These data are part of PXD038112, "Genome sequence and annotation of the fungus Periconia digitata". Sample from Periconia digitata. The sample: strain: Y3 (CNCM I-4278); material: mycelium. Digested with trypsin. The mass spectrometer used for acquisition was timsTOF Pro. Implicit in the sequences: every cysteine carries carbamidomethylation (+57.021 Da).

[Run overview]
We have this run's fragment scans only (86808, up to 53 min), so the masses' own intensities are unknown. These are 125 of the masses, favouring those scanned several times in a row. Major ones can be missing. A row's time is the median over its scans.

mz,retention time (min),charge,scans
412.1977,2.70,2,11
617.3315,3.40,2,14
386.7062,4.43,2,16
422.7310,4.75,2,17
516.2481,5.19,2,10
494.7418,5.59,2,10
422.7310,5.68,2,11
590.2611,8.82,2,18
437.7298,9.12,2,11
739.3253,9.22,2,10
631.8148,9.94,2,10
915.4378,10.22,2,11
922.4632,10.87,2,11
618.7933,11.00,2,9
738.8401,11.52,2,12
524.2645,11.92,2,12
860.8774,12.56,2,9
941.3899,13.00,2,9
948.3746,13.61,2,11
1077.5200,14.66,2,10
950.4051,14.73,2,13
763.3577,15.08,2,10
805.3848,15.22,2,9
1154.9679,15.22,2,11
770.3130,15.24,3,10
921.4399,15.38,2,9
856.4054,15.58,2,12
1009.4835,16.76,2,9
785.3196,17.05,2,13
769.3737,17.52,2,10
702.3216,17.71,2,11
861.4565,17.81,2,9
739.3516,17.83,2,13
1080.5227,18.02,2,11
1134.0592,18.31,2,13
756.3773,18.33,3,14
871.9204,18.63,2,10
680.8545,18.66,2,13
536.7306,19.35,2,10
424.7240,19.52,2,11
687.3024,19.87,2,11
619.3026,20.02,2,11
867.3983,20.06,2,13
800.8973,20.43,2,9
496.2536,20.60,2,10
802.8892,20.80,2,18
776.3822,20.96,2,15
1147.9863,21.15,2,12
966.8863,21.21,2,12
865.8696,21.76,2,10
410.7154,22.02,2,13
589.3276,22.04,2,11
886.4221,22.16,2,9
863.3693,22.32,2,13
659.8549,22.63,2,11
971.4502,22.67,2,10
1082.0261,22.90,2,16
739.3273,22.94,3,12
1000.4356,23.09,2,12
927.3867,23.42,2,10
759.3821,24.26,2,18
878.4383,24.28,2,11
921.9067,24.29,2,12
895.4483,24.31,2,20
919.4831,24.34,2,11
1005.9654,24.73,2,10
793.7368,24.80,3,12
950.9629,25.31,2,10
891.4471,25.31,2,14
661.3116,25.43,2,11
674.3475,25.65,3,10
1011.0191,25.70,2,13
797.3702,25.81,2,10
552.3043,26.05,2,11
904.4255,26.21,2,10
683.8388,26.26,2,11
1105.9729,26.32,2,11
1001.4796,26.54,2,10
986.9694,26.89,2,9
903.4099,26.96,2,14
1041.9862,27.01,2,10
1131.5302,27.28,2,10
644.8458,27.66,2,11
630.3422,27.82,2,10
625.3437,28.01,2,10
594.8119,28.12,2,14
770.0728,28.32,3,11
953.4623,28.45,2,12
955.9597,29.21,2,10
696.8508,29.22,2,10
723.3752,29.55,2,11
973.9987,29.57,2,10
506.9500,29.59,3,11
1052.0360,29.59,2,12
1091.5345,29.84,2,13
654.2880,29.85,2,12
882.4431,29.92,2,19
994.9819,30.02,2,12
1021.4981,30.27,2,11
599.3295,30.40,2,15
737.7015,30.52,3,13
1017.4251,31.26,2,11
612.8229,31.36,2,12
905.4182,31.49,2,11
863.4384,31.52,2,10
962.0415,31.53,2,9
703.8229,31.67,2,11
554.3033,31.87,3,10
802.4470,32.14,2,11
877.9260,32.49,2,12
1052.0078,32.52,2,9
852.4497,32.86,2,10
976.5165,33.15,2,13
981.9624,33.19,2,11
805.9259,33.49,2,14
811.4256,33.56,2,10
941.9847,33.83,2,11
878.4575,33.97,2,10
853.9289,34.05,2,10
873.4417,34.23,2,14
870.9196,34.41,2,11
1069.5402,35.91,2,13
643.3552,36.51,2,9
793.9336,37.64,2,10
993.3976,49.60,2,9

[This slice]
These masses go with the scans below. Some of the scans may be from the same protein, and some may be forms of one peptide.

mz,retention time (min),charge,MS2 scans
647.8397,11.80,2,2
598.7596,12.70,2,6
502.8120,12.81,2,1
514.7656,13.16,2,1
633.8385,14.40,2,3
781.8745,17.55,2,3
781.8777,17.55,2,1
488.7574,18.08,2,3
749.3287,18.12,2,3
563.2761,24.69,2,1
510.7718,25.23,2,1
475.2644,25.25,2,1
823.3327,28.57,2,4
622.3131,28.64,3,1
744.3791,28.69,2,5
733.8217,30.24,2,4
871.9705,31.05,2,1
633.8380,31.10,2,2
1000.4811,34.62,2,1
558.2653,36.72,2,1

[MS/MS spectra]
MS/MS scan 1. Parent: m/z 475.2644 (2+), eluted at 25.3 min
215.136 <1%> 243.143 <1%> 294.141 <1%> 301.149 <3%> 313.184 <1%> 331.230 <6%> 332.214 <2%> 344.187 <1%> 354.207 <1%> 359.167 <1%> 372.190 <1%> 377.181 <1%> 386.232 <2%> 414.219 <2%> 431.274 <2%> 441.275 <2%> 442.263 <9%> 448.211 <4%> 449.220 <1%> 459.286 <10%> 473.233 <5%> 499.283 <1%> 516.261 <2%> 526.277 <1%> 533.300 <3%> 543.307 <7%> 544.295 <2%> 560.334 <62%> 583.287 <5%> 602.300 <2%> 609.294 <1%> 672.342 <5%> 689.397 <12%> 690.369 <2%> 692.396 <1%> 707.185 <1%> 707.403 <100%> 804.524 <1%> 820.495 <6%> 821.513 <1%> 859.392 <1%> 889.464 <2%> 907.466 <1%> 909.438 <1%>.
What each peak is: 331.23 (y3) | 459.29 (y4) | 560.33 (y5) | 707.40 (y6) | 354.21 (y6(2+)) | 820.50 (y7) | 441.28 (y4-18) | 442.26 (y4-17) | 543.31 (y5-17) | 689.40 (y6-18) | 690.37 (y6-17) | 372.19 (b3-18) | 473.23 (b4-18) | 672.34 (b6-18) | 215.14 (a2) | 301.15 (internal TQA) | 313.18 (internal QAL) | 359.17 (internal FTQ-18) | 377.18 (internal FTQ)
Best match: ELFTQALK
ID confidence: 0.99

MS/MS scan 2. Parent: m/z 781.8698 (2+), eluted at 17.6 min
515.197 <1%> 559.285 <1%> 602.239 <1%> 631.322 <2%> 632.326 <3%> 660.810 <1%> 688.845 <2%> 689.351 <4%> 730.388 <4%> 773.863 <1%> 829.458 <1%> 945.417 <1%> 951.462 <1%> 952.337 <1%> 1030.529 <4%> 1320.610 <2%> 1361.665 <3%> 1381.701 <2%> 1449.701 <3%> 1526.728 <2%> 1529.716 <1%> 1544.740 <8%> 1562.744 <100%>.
What each peak is: 631.32 (y5) | 730.39 (y6) | 829.46 (y7) | 1030.53 (y9) | 559.29 (y10(2+)) | 1449.70 (y14) | 515.20 (b6-18) | 602.24 (b7-18) | 1562.74 (precursor)
Best match: (+42.01)-ASGSTSSNVVGVHYR
ID confidence: 0.90

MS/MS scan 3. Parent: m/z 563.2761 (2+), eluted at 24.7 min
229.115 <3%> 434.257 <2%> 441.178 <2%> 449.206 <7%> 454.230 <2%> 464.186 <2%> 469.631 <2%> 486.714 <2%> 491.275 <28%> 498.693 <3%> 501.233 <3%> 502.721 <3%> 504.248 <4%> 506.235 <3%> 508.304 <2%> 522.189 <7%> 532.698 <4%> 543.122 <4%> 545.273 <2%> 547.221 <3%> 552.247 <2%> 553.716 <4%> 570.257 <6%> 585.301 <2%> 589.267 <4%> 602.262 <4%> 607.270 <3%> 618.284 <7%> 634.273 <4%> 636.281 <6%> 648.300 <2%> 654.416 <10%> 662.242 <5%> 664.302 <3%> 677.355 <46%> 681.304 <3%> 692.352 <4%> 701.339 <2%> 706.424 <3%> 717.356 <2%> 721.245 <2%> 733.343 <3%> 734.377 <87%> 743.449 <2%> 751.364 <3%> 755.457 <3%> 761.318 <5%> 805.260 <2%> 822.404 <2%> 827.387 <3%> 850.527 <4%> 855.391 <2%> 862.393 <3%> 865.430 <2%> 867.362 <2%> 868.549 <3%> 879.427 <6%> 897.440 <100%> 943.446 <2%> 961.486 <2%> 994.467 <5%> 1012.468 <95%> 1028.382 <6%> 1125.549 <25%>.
What each peak is: 434.26 (y4) | 491.28 (y5) | 677.36 (y6) | 734.38 (y7) | 897.44 (y8) | 1012.47 (y9) | 229.12 (b2) | 449.21 (b4) | 717.36 (y7-17) | 879.43 (y8-18) | 994.47 (y9-18) | 1125.55 (precursor) | 464.19 (internal YGWG)
Best match: IDYGWGTVSK
ID confidence: 0.99

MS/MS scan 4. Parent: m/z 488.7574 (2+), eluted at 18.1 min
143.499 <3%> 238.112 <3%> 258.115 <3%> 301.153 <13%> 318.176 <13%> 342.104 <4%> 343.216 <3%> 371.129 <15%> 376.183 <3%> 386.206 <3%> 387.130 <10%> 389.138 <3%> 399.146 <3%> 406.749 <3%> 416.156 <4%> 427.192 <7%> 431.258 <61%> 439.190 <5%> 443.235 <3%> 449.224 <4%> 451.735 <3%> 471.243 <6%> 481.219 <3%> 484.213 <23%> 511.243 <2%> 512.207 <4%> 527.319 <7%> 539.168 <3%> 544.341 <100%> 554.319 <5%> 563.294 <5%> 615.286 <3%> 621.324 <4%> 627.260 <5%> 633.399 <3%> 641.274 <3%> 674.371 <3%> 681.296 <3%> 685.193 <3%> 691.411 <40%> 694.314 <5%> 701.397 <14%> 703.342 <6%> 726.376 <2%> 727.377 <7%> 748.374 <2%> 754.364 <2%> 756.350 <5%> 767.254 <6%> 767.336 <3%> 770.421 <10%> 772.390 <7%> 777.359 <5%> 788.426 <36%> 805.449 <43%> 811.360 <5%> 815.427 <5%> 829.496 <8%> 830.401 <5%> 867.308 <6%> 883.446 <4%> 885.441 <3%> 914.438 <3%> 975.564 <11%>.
What each peak is: 318.18 (y3) | 431.26 (y4) | 544.34 (y5) | 691.41 (y6) | 805.45 (y7) | 830.40 (b8) | 301.15 (y3-17) | 527.32 (y5-17) | 674.37 (y6-17) | 788.43 (y7-17) | 451.74 (y8-17(2+)) | 416.16 (b4-17) | 756.35 (b7-17) | 258.12 (a3)
Best match: GNNFILNGK
ID confidence: 0.99

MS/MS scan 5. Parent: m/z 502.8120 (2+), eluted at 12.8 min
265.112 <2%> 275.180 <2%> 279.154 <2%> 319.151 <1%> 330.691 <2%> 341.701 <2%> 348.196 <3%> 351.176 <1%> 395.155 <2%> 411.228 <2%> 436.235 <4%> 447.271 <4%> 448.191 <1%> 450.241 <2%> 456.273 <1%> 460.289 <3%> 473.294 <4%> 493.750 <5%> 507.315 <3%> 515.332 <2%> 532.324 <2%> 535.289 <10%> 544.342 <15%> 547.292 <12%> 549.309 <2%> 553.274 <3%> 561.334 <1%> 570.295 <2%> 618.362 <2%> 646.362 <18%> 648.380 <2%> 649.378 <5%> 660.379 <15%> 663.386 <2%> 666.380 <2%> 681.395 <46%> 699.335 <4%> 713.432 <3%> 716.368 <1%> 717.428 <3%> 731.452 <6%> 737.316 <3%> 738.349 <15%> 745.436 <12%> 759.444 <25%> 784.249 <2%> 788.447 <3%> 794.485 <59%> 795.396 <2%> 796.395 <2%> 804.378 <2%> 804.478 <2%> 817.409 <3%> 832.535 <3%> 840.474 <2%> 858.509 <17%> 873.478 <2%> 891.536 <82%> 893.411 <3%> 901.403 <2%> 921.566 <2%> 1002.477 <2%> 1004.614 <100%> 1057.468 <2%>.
What each peak is: 544.34 (y5) | 681.40 (y6) | 794.49 (y7) | 891.54 (y8) | 532.32 (b5) | 660.38 (b6) | 330.69 (b6(2+)) | 759.44 (b7) | 858.51 (b8) | 456.27 (y4-17) | 731.45 (a7) | 1004.61 (precursor) | 450.24 (internal LHAQ) | 547.29 (internal PLHAQ) | 646.36 (internal PLHAQV)
Best match: LPLHAQVVK
ID confidence: 0.99

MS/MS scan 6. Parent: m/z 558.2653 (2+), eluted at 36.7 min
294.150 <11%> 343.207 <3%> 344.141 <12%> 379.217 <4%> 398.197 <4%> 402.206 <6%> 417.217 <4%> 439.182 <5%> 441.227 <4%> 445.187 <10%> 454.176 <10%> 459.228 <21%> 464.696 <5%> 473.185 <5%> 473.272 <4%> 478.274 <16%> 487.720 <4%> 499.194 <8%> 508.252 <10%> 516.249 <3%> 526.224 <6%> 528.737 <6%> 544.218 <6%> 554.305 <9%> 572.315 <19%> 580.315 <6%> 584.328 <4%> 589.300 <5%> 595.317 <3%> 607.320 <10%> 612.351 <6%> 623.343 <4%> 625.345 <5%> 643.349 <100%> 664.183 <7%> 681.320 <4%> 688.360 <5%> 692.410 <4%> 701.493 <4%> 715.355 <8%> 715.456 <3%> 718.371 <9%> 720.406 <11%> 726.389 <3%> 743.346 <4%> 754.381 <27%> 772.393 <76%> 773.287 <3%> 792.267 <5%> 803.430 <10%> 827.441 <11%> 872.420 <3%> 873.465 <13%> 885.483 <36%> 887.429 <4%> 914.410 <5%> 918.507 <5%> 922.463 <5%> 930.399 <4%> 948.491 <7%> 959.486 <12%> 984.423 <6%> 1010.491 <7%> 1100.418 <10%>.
What each peak is: 402.21 (y3) | 459.23 (y4) | 572.32 (y5) | 643.35 (y6) | 772.39 (y7) | 885.48 (y8) | 344.14 (b3) | 473.19 (b4) | 544.22 (b5) | 754.38 (y7-18) | 445.19 (a4)
Best match: DDLEALGHVF
ID confidence: 0.99

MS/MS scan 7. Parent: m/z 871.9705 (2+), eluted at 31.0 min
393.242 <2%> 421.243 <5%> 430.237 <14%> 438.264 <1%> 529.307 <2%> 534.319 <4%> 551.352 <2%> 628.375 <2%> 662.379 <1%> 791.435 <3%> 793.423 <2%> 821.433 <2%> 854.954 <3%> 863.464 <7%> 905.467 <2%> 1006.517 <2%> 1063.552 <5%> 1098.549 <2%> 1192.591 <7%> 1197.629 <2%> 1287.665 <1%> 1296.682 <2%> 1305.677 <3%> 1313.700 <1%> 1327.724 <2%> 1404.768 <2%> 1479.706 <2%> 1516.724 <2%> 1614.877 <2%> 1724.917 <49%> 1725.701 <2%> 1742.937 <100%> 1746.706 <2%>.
What each peak is: 430.24 (y4) | 529.31 (y5) | 628.38 (y6) | 791.44 (y7) | 905.47 (y8) | 1006.52 (y9) | 1063.55 (y10) | 1192.59 (y11) | 1305.68 (y12) | 1614.88 (y15) | 438.26 (b4) | 551.35 (b5) | 1313.70 (b12) | 1287.67 (y12-18) | 421.24 (b4-17) | 534.32 (b5-17) | 662.38 (b6-18) | 821.43 (b8-17) | 1098.55 (b10-17) | 1197.63 (b11-17) | 1296.68 (b12-17) | 863.46 (precursor-17(2+)) | 1742.94 (precursor)
Best match: QPLVIEGTNYVVPTGR
ID confidence: 0.99

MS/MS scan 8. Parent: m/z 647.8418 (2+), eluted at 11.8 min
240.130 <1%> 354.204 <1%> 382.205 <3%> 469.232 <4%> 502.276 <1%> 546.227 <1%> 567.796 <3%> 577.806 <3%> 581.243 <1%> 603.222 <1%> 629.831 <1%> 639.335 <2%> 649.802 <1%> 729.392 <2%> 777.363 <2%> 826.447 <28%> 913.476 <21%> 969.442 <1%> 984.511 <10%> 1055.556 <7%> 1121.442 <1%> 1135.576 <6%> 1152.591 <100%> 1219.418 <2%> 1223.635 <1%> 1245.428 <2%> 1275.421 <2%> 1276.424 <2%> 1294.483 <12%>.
What each peak is: 502.28 (y4) | 729.39 (y6) | 826.45 (y7) | 913.48 (y8) | 984.51 (y9) | 1055.56 (y10) | 1152.59 (y11) | 1223.64 (y12) | 240.13 (b3) | 382.21 (b5) | 469.23 (b6) | 1135.58 (y11-17) | 567.80 (y11-18(2+)) | 639.34 (precursor-17(2+))
Best match: AAPAASPNLQQAR
ID confidence: 0.99

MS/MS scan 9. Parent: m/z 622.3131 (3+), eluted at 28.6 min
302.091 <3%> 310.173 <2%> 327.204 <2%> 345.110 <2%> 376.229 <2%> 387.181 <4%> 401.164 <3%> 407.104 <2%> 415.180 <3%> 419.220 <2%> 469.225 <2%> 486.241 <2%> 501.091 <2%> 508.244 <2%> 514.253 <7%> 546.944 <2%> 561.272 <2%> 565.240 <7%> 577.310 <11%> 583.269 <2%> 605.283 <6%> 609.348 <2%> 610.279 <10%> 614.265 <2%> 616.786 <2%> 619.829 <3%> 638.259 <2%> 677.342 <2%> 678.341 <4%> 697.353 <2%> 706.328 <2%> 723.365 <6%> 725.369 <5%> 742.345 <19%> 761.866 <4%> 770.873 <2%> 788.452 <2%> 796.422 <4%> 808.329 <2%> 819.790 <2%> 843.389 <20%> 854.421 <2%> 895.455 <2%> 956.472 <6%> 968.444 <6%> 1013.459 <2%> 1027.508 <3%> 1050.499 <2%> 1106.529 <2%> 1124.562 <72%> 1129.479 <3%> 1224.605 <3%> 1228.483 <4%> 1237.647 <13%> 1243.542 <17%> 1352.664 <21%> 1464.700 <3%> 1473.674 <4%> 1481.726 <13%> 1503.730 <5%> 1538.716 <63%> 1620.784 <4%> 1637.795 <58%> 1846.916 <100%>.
What each peak is: 605.28 (y5) | 742.35 (y6) | 843.39 (y7) | 956.47 (y8) | 1027.51 (y9) | 514.25 (y9(2+)) | 1124.56 (y10) | 1237.65 (y11) | 1352.66 (y12) | 1481.73 (y13) | 1538.72 (y14) | 1637.80 (y15) | 327.20 (b3) | 1106.53 (y10-18) | 1464.70 (y13-17) | 1620.78 (y15-17) | 310.17 (b3-17) | 610.28 (b6-18) | 723.37 (b7-18) | 1473.67 (b14-17) | 401.16 (internal VGED) | 415.18 (internal GEDL)
Best match: QVVGEDLPALTHDDLSR
ID confidence: 0.99

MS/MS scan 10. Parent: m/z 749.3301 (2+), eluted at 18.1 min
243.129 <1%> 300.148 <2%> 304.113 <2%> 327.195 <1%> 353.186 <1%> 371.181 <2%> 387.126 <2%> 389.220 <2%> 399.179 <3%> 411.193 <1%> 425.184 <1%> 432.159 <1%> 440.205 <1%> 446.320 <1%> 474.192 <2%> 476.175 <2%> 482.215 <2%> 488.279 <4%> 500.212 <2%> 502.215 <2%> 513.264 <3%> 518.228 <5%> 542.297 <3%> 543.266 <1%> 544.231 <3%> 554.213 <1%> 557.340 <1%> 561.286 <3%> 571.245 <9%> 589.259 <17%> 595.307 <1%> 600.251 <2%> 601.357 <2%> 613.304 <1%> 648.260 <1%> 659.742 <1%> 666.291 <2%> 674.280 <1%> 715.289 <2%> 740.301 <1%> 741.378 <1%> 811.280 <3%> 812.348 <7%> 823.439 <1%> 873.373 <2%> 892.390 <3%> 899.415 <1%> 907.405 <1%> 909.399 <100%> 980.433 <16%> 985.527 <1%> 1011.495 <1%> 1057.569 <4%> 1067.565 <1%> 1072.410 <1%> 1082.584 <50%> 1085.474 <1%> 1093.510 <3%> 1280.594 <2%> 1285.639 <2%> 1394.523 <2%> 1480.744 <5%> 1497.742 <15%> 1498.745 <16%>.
What each peak is: 715.29 (y7) | 812.35 (y8) | 909.40 (y9) | 980.43 (y10) | 1093.51 (y11) | 518.23 (b5) | 589.26 (b6) | 892.39 (y9-17) | 482.22 (y10-17(2+)) | 387.13 (b4-18) | 500.21 (b5-18) | 571.25 (b6-18) | 243.13 (internal EL)
Best match: SMGELAPPDGSTHAQ
ID confidence: 0.90

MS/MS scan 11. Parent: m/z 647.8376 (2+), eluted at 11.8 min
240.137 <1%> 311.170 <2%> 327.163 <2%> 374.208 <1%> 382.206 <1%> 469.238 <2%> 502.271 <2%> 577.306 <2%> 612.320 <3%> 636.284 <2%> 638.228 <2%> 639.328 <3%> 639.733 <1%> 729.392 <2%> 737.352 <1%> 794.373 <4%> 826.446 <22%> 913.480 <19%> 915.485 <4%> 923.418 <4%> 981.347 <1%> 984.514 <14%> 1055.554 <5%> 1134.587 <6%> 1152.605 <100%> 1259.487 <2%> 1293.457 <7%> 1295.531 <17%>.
Same precursor as scan 8 and at about the same time. Recurring here: scan 8's b6, y4, y6, y7, y8, y9, y10 and y11.
What each peak is: 374.21 (y3) | 502.27 (y4) | 729.39 (y6) | 826.45 (y7) | 913.48 (y8) | 984.51 (y9) | 1055.55 (y10) | 1152.61 (y11) | 612.32 (y12(2+)) | 311.17 (b4) | 382.21 (b5) | 469.24 (b6) | 1134.59 (y11-18) | 639.33 (precursor-17(2+)) | 327.16 (internal PAAS)
Best match: AAPAASPNLQQAR
ID confidence: 0.99

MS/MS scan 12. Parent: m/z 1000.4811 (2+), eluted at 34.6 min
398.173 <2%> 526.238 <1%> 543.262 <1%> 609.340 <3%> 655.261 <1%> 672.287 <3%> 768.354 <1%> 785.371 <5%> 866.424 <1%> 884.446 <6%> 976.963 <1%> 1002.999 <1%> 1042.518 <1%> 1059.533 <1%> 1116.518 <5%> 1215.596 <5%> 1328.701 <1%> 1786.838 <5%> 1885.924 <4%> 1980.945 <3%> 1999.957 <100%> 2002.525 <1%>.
What each peak is: 609.34 (y5) | 1116.52 (y10) | 1215.60 (y11) | 1328.70 (y12) | 1786.84 (y17) | 1885.92 (y18) | 543.26 (b6) | 672.29 (b7) | 785.37 (b8) | 884.45 (b9) | 1042.52 (b11) | 398.17 (b5-17) | 655.26 (b7-17) | 768.35 (b8-17) | 866.42 (b9-18) | 1999.96 (precursor)
Best match: NVGGSQEIVGTDYASLFSR
ID confidence: 0.90

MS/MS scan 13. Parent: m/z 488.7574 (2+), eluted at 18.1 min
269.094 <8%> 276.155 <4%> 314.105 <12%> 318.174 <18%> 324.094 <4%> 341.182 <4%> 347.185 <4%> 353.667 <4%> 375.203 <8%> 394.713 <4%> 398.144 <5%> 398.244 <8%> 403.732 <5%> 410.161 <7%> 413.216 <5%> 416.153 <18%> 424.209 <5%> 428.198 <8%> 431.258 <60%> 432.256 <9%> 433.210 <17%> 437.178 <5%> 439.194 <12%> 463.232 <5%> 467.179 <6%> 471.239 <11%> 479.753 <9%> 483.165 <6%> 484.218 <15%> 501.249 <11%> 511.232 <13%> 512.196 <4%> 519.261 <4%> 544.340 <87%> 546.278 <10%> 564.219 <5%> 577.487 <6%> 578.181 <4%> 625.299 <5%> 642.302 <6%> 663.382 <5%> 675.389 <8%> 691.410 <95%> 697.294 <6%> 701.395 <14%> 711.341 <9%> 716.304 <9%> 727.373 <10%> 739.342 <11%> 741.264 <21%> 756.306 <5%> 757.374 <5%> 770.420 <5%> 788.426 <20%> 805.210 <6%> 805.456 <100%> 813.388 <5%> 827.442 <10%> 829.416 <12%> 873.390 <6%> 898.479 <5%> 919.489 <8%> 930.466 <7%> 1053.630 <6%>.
Same precursor as scan 4 and at about the same time. The peaks in common include that scan's y3, y4, y5, y6 and y7.
What each peak is: 318.17 (y3) | 431.26 (y4) | 544.34 (y5) | 691.41 (y6) | 805.46 (y7) | 919.49 (y8) | 788.43 (y7-17) | 394.71 (y7-17(2+)) | 416.15 (b4-17) | 813.39 (b8-17) | 479.75 (precursor-18(2+))
Best match: GNNFILNGK
ID confidence: 0.99

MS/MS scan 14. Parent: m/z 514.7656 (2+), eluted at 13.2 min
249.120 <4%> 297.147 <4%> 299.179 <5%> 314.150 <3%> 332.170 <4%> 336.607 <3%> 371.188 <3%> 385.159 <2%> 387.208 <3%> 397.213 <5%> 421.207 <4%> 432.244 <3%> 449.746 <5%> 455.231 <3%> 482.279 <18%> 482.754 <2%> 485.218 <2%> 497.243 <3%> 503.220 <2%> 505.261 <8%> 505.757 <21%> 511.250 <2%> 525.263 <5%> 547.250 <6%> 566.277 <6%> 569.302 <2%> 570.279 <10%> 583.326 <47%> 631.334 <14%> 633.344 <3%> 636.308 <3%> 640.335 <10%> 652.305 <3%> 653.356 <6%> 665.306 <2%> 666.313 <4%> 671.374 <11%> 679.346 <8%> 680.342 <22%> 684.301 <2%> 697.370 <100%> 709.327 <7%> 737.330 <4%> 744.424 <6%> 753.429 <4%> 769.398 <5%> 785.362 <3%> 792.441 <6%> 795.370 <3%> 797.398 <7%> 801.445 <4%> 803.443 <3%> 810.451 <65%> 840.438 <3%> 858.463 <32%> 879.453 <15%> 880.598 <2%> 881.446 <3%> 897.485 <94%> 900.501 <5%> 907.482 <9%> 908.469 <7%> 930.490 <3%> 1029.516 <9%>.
What each peak is: 482.28 (y4) | 583.33 (y5) | 697.37 (y6) | 810.45 (y7) | 897.49 (y8) | 547.25 (b5) | 684.30 (b6) | 797.40 (b7) | 680.34 (y6-17) | 792.44 (y7-18) | 397.21 (y7-17(2+)) | 314.15 (b3-18) | 769.40 (a7) | 505.76 (precursor-18(2+))
Best match: MSINTHLGR
ID confidence: 0.99

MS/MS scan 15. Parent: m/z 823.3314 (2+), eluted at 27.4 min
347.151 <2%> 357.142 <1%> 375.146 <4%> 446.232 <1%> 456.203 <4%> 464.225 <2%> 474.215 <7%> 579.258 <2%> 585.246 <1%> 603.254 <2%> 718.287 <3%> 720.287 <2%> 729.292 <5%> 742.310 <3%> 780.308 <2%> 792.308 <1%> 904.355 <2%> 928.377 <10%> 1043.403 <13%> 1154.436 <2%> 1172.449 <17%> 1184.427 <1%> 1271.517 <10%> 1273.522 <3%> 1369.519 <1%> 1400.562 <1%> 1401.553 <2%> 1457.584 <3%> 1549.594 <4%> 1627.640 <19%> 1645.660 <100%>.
What each peak is: 464.23 (y3) | 579.26 (y4) | 742.31 (y5) | 928.38 (y7) | 1043.40 (y8) | 1172.45 (y9) | 1271.52 (y10) | 1400.56 (y11) | 1457.58 (y12) | 729.29 (y12(2+)) | 375.15 (b4) | 474.22 (b5) | 603.25 (b6) | 718.29 (b7) | 904.36 (b9) | 1154.44 (y9-18) | 720.29 (y12-18(2+)) | 357.14 (b4-18) | 456.20 (b5-18) | 585.25 (b6-18) | 347.15 (a4) | 1645.66 (precursor)
Best match: STGEVEDGEYDWMK
ID confidence: 0.99

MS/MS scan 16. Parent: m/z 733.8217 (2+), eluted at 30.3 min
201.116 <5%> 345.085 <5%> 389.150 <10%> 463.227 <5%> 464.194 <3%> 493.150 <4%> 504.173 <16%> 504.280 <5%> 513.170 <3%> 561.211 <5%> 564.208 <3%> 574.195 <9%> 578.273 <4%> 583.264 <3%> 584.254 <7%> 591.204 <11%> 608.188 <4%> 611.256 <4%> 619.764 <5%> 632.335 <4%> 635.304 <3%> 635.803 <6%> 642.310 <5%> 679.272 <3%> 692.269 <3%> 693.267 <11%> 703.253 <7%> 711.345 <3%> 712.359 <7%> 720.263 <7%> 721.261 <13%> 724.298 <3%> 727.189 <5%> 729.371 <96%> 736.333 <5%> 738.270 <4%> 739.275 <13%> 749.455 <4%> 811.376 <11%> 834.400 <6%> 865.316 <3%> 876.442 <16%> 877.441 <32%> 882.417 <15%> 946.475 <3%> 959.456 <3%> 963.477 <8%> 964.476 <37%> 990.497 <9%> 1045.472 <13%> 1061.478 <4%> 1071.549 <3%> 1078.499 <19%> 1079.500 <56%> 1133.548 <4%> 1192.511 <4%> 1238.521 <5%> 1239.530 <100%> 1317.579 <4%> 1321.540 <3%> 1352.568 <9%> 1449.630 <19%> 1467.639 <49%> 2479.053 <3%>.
What each peak is: 632.34 (y5) | 729.37 (y6) | 876.44 (y7) | 963.48 (y8) | 1078.50 (y9) | 1238.52 (y10) | 619.76 (y10(2+)) | 389.15 (b3) | 504.17 (b4) | 591.20 (b5) | 738.27 (b6) | 712.36 (y6-17) | 1061.48 (y9-17) | 611.26 (y10-17(2+)) | 720.26 (b6-18)
Best match: DLCDSFPEELNK
ID confidence: 0.99

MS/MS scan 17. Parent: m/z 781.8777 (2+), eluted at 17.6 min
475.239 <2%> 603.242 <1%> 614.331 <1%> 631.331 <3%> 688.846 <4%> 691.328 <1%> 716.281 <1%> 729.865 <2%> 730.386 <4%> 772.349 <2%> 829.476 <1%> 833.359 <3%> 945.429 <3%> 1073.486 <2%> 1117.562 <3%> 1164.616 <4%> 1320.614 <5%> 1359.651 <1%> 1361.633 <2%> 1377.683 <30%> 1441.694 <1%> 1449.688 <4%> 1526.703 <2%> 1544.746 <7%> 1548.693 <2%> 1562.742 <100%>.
The same precursor as scan 2 and at about the same time. The peaks in common include that scan's y5, y6, y7 and y14.
What each peak is: 475.24 (y3) | 631.33 (y5) | 730.39 (y6) | 829.48 (y7) | 1117.56 (y10) | 1449.69 (y14) | 833.36 (b9) | 716.28 (b8-18) | 1562.74 (precursor)
Best match: (+42.01)-ASGSTSSNVVGVHYR
ID confidence: 0.90

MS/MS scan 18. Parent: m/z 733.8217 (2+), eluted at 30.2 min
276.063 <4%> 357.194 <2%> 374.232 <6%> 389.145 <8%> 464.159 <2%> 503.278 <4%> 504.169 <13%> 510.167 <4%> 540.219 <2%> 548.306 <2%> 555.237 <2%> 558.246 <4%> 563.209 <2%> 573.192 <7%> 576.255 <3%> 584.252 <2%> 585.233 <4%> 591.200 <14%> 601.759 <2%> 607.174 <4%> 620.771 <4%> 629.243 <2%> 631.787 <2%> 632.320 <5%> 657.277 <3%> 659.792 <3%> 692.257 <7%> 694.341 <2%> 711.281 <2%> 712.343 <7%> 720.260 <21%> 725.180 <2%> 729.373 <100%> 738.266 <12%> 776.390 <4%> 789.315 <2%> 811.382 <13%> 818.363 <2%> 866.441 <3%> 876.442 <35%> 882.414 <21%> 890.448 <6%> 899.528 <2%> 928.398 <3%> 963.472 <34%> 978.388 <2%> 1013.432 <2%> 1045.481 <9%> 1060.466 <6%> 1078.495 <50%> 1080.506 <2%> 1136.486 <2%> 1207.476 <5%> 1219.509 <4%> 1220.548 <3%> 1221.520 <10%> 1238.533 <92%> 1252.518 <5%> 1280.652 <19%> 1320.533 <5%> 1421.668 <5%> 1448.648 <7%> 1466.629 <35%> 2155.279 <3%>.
The same precursor as scan 16 and at about the same time. Recurring here: scan 16's b5, b6, y5, y6, y7, y8, y9 and y10.
What each peak is: 374.23 (y3) | 503.28 (y4) | 632.32 (y5) | 729.37 (y6) | 876.44 (y7) | 963.47 (y8) | 1078.50 (y9) | 1238.53 (y10) | 389.15 (b3) | 504.17 (b4) | 591.20 (b5) | 738.27 (b6) | 1320.53 (b11) | 712.34 (y6-17) | 573.19 (b5-18) | 720.26 (b6-18) | 563.21 (a5) | 1466.63 (precursor) | 276.06 (internal CD)
Best match: DLCDSFPEELNK
ID confidence: 0.99

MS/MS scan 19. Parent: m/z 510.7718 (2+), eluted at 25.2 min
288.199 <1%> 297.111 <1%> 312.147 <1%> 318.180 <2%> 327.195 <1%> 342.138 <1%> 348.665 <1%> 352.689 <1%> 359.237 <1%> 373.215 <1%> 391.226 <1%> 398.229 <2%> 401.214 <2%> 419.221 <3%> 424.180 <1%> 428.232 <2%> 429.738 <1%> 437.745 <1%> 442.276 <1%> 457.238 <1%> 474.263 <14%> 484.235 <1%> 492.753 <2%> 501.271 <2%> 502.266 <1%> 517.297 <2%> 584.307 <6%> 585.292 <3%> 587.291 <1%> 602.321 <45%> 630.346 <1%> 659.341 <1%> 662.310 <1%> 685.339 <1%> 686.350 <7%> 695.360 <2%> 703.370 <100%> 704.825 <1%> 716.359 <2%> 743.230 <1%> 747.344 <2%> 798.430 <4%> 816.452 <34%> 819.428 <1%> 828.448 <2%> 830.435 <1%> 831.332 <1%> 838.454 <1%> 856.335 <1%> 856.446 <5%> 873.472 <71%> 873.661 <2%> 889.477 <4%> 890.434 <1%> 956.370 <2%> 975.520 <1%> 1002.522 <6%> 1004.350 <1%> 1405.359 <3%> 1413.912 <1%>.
What each peak is: 288.20 (y2) | 359.24 (y3) | 474.26 (y4) | 602.32 (y5) | 703.37 (y6) | 816.45 (y7) | 873.47 (y8) | 318.18 (b3) | 419.22 (b4) | 662.31 (b6) | 457.24 (y4-17) | 584.31 (y5-18) | 585.29 (y5-17) | 856.45 (y8-17) | 428.23 (y8-18(2+)) | 401.21 (b4-18)
Best match: FGLTQDALR
ID confidence: 0.99

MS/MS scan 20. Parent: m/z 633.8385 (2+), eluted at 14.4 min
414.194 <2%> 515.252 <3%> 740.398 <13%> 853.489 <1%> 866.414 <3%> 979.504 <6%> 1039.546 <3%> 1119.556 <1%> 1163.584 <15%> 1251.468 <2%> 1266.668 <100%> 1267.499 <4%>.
What each peak is: 515.25 (y5) | 740.40 (y7) | 853.49 (y8) | 1039.55 (y10) | 414.19 (b4) | 1266.67 (precursor)
Best match: LNADLPKPGADR
ID confidence: 0.90

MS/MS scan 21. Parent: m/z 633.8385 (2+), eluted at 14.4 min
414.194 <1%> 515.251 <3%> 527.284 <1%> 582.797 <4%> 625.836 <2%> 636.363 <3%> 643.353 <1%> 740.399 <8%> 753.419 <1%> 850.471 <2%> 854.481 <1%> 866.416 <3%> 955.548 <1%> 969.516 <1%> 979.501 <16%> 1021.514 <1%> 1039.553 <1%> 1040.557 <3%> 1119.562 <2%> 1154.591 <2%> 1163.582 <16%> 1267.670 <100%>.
Same precursor as scan 20 and at about the same time. Recurring here: that scan's b4, y5, y7 and y10.
What each peak is: 515.25 (y5) | 643.35 (y6) | 740.40 (y7) | 1039.55 (y10) | 414.19 (b4) | 527.28 (b5)
Best match: LNADLPKPGADR
ID confidence: 0.90

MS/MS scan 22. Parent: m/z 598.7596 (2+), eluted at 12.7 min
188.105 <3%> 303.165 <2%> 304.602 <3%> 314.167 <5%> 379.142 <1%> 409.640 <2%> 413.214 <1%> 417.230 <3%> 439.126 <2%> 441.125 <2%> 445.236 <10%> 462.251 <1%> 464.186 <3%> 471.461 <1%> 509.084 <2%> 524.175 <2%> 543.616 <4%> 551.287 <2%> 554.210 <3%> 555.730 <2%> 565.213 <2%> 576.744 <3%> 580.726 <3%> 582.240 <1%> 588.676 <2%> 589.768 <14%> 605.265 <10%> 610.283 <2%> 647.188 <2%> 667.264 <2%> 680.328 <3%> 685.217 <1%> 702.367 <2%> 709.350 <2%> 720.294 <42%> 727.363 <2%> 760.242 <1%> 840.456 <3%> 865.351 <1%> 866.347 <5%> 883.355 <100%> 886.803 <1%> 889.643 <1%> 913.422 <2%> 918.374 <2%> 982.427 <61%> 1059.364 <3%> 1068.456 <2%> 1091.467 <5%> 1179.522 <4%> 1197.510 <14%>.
What each peak is: 445.24 (y4) | 605.27 (y5) | 720.29 (y6) | 883.36 (y7) | 982.43 (y8) | 314.17 (b3) | 865.35 (y7-18) | 439.13 (internal YDC)
Best match: DVVYDCPNSK
ID confidence: 0.99

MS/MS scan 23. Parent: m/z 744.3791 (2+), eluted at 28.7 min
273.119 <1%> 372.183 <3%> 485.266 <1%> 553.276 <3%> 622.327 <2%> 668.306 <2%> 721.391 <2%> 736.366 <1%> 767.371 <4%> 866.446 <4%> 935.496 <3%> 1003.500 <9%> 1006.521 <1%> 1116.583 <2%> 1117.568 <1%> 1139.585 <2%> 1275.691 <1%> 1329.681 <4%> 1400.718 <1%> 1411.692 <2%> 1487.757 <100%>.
What each peak is: 553.28 (y5) | 668.31 (y6) | 767.37 (y7) | 866.45 (y8) | 1003.50 (y9) | 1116.58 (y10) | 1329.68 (y12) | 1400.72 (y13) | 273.12 (b3) | 372.18 (b4) | 485.27 (b5) | 622.33 (b6) | 721.39 (b7) | 935.50 (b9) | 1139.59 (b11) | 1487.76 (precursor)
Best match: SANVIHVVDFGMAK
ID confidence: 0.99

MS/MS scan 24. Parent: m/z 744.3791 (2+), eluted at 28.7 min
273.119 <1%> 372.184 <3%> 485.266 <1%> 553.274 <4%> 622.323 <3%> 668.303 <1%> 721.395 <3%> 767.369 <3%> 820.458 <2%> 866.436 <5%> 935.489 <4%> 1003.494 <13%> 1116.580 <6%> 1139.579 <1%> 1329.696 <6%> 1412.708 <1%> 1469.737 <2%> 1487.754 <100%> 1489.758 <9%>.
The same precursor as scan 23 and at about the same time. Shared peaks include that scan's b11, y5, y6, y7, y8, y9, y10 and y12.
What each peak is: 553.27 (y5) | 668.30 (y6) | 767.37 (y7) | 866.44 (y8) | 1003.49 (y9) | 1116.58 (y10) | 1329.70 (y12) | 273.12 (b3) | 372.18 (b4) | 485.27 (b5) | 622.32 (b6) | 721.40 (b7) | 820.46 (b8) | 935.49 (b9) | 1139.58 (b11) | 1487.75 (precursor)
Best match: SANVIHVVDFGMAK
ID confidence: 0.99

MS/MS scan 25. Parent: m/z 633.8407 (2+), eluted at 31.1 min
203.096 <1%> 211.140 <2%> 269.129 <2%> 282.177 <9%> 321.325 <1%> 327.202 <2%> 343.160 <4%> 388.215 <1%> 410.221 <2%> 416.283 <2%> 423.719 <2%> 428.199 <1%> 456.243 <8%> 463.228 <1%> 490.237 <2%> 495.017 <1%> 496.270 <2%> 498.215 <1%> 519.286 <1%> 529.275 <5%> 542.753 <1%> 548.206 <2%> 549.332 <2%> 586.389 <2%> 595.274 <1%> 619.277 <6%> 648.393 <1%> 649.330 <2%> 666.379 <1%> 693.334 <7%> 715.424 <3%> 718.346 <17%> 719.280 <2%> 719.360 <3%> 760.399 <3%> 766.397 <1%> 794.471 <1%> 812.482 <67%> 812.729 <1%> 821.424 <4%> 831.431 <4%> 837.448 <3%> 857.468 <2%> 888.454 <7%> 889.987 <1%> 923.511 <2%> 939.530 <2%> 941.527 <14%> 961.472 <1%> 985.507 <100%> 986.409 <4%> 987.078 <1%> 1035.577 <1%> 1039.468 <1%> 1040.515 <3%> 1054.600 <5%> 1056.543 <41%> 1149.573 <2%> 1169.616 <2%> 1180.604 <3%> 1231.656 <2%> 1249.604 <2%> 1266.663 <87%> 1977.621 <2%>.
What each peak is: 490.24 (y3) | 619.28 (y4) | 718.35 (y5) | 831.43 (y6) | 888.45 (y7) | 985.51 (y8) | 1056.54 (y9) | 1169.62 (y10) | 211.14 (b2) | 282.18 (b3) | 549.33 (b6) | 648.39 (b7) | 496.27 (internal PGIVE)
Best match: PLAPGIVEWER
ID confidence: 0.99

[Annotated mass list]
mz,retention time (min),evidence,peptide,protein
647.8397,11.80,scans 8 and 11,AAPAASPNLQQAR,non-specific serine/threonine protein kinase (A0A9W4UPU2)
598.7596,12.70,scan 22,DVVYDCPNSK,Uncharacterized protein (A0A9W4URH5)
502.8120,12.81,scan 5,LPLHAQVVK,Uncharacterized protein (A0A9W4URH5)
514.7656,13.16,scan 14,MSINTHLGR,non-specific serine/threonine protein kinase (A0A9W4UPU2)
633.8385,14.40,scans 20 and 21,LNADLPKPGADR,non-specific serine/threonine protein kinase (A0A9W4UPU2)
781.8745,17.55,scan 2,(+42.01)-ASGSTSSNVVGVHYR,non-specific serine/threonine protein kinase (A0A9W4UPU2)
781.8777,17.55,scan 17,(+42.01)-ASGSTSSNVVGVHYR,non-specific serine/threonine protein kinase (A0A9W4UPU2)
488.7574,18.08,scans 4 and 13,GNNFILNGK,Uncharacterized protein (A0A9W4URH5)
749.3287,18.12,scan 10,SMGELAPPDGSTHAQ,non-specific serine/threonine protein kinase (A0A9W4UPU2)
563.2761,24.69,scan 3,IDYGWGTVSK,Uncharacterized protein (A0A9W4URH5)
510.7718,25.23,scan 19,FGLTQDALR,Uncharacterized protein (A0A9W4URH5)
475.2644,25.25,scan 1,ELFTQALK,non-specific serine/threonine protein kinase (A0A9W4UPU2)
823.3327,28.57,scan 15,STGEVEDGEYDWMK,non-specific serine/threonine protein kinase (A0A9W4UPU2)
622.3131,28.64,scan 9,QVVGEDLPALTHDDLSR,Uncharacterized protein (A0A9W4URH5)
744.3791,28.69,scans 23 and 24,SANVIHVVDFGMAK,non-specific serine/threonine protein kinase (A0A9W4UPU2)
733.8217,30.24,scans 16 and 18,DLCDSFPEELNK,non-specific serine/threonine protein kinase (A0A9W4UPU2)
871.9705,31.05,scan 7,QPLVIEGTNYVVPTGR,Uncharacterized protein (A0A9W4URH5)
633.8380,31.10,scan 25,PLAPGIVEWER,Uncharacterized protein (A0A9W4URH5)
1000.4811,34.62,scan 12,NVGGSQEIVGTDYASLFSR,Uncharacterized protein (A0A9W4URH5)
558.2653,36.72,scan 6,DDLEALGHVF,non-specific serine/threonine protein kinase (A0A9W4UPU2)

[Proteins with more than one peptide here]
- Scans 1, 2, 6, 8, 10, 11, 14, 15, 16, 17, 18, 20, 21, 23 and 24: 10 peptides of non-specific serine/threonine protein kinase (PDIGIT_LOCUS11299, A0A9W4UPU2). These scans cover residues 2-16, 149-162, 188-196, 202-211, 247-258, 279-300, 352-363, 388-402 and 415-427 of its 447 residues.
- Scans 3, 4, 5, 7, 9, 12, 13, 19, 22 and 25: 9 peptides of Uncharacterized protein (PDIGIT_LOCUS14878, A0A9W4URH5). These scans cover residues 104-112, 133-142, 152-160, 339-364, 382-397, 440-449 and 490-519 of its 523 residues.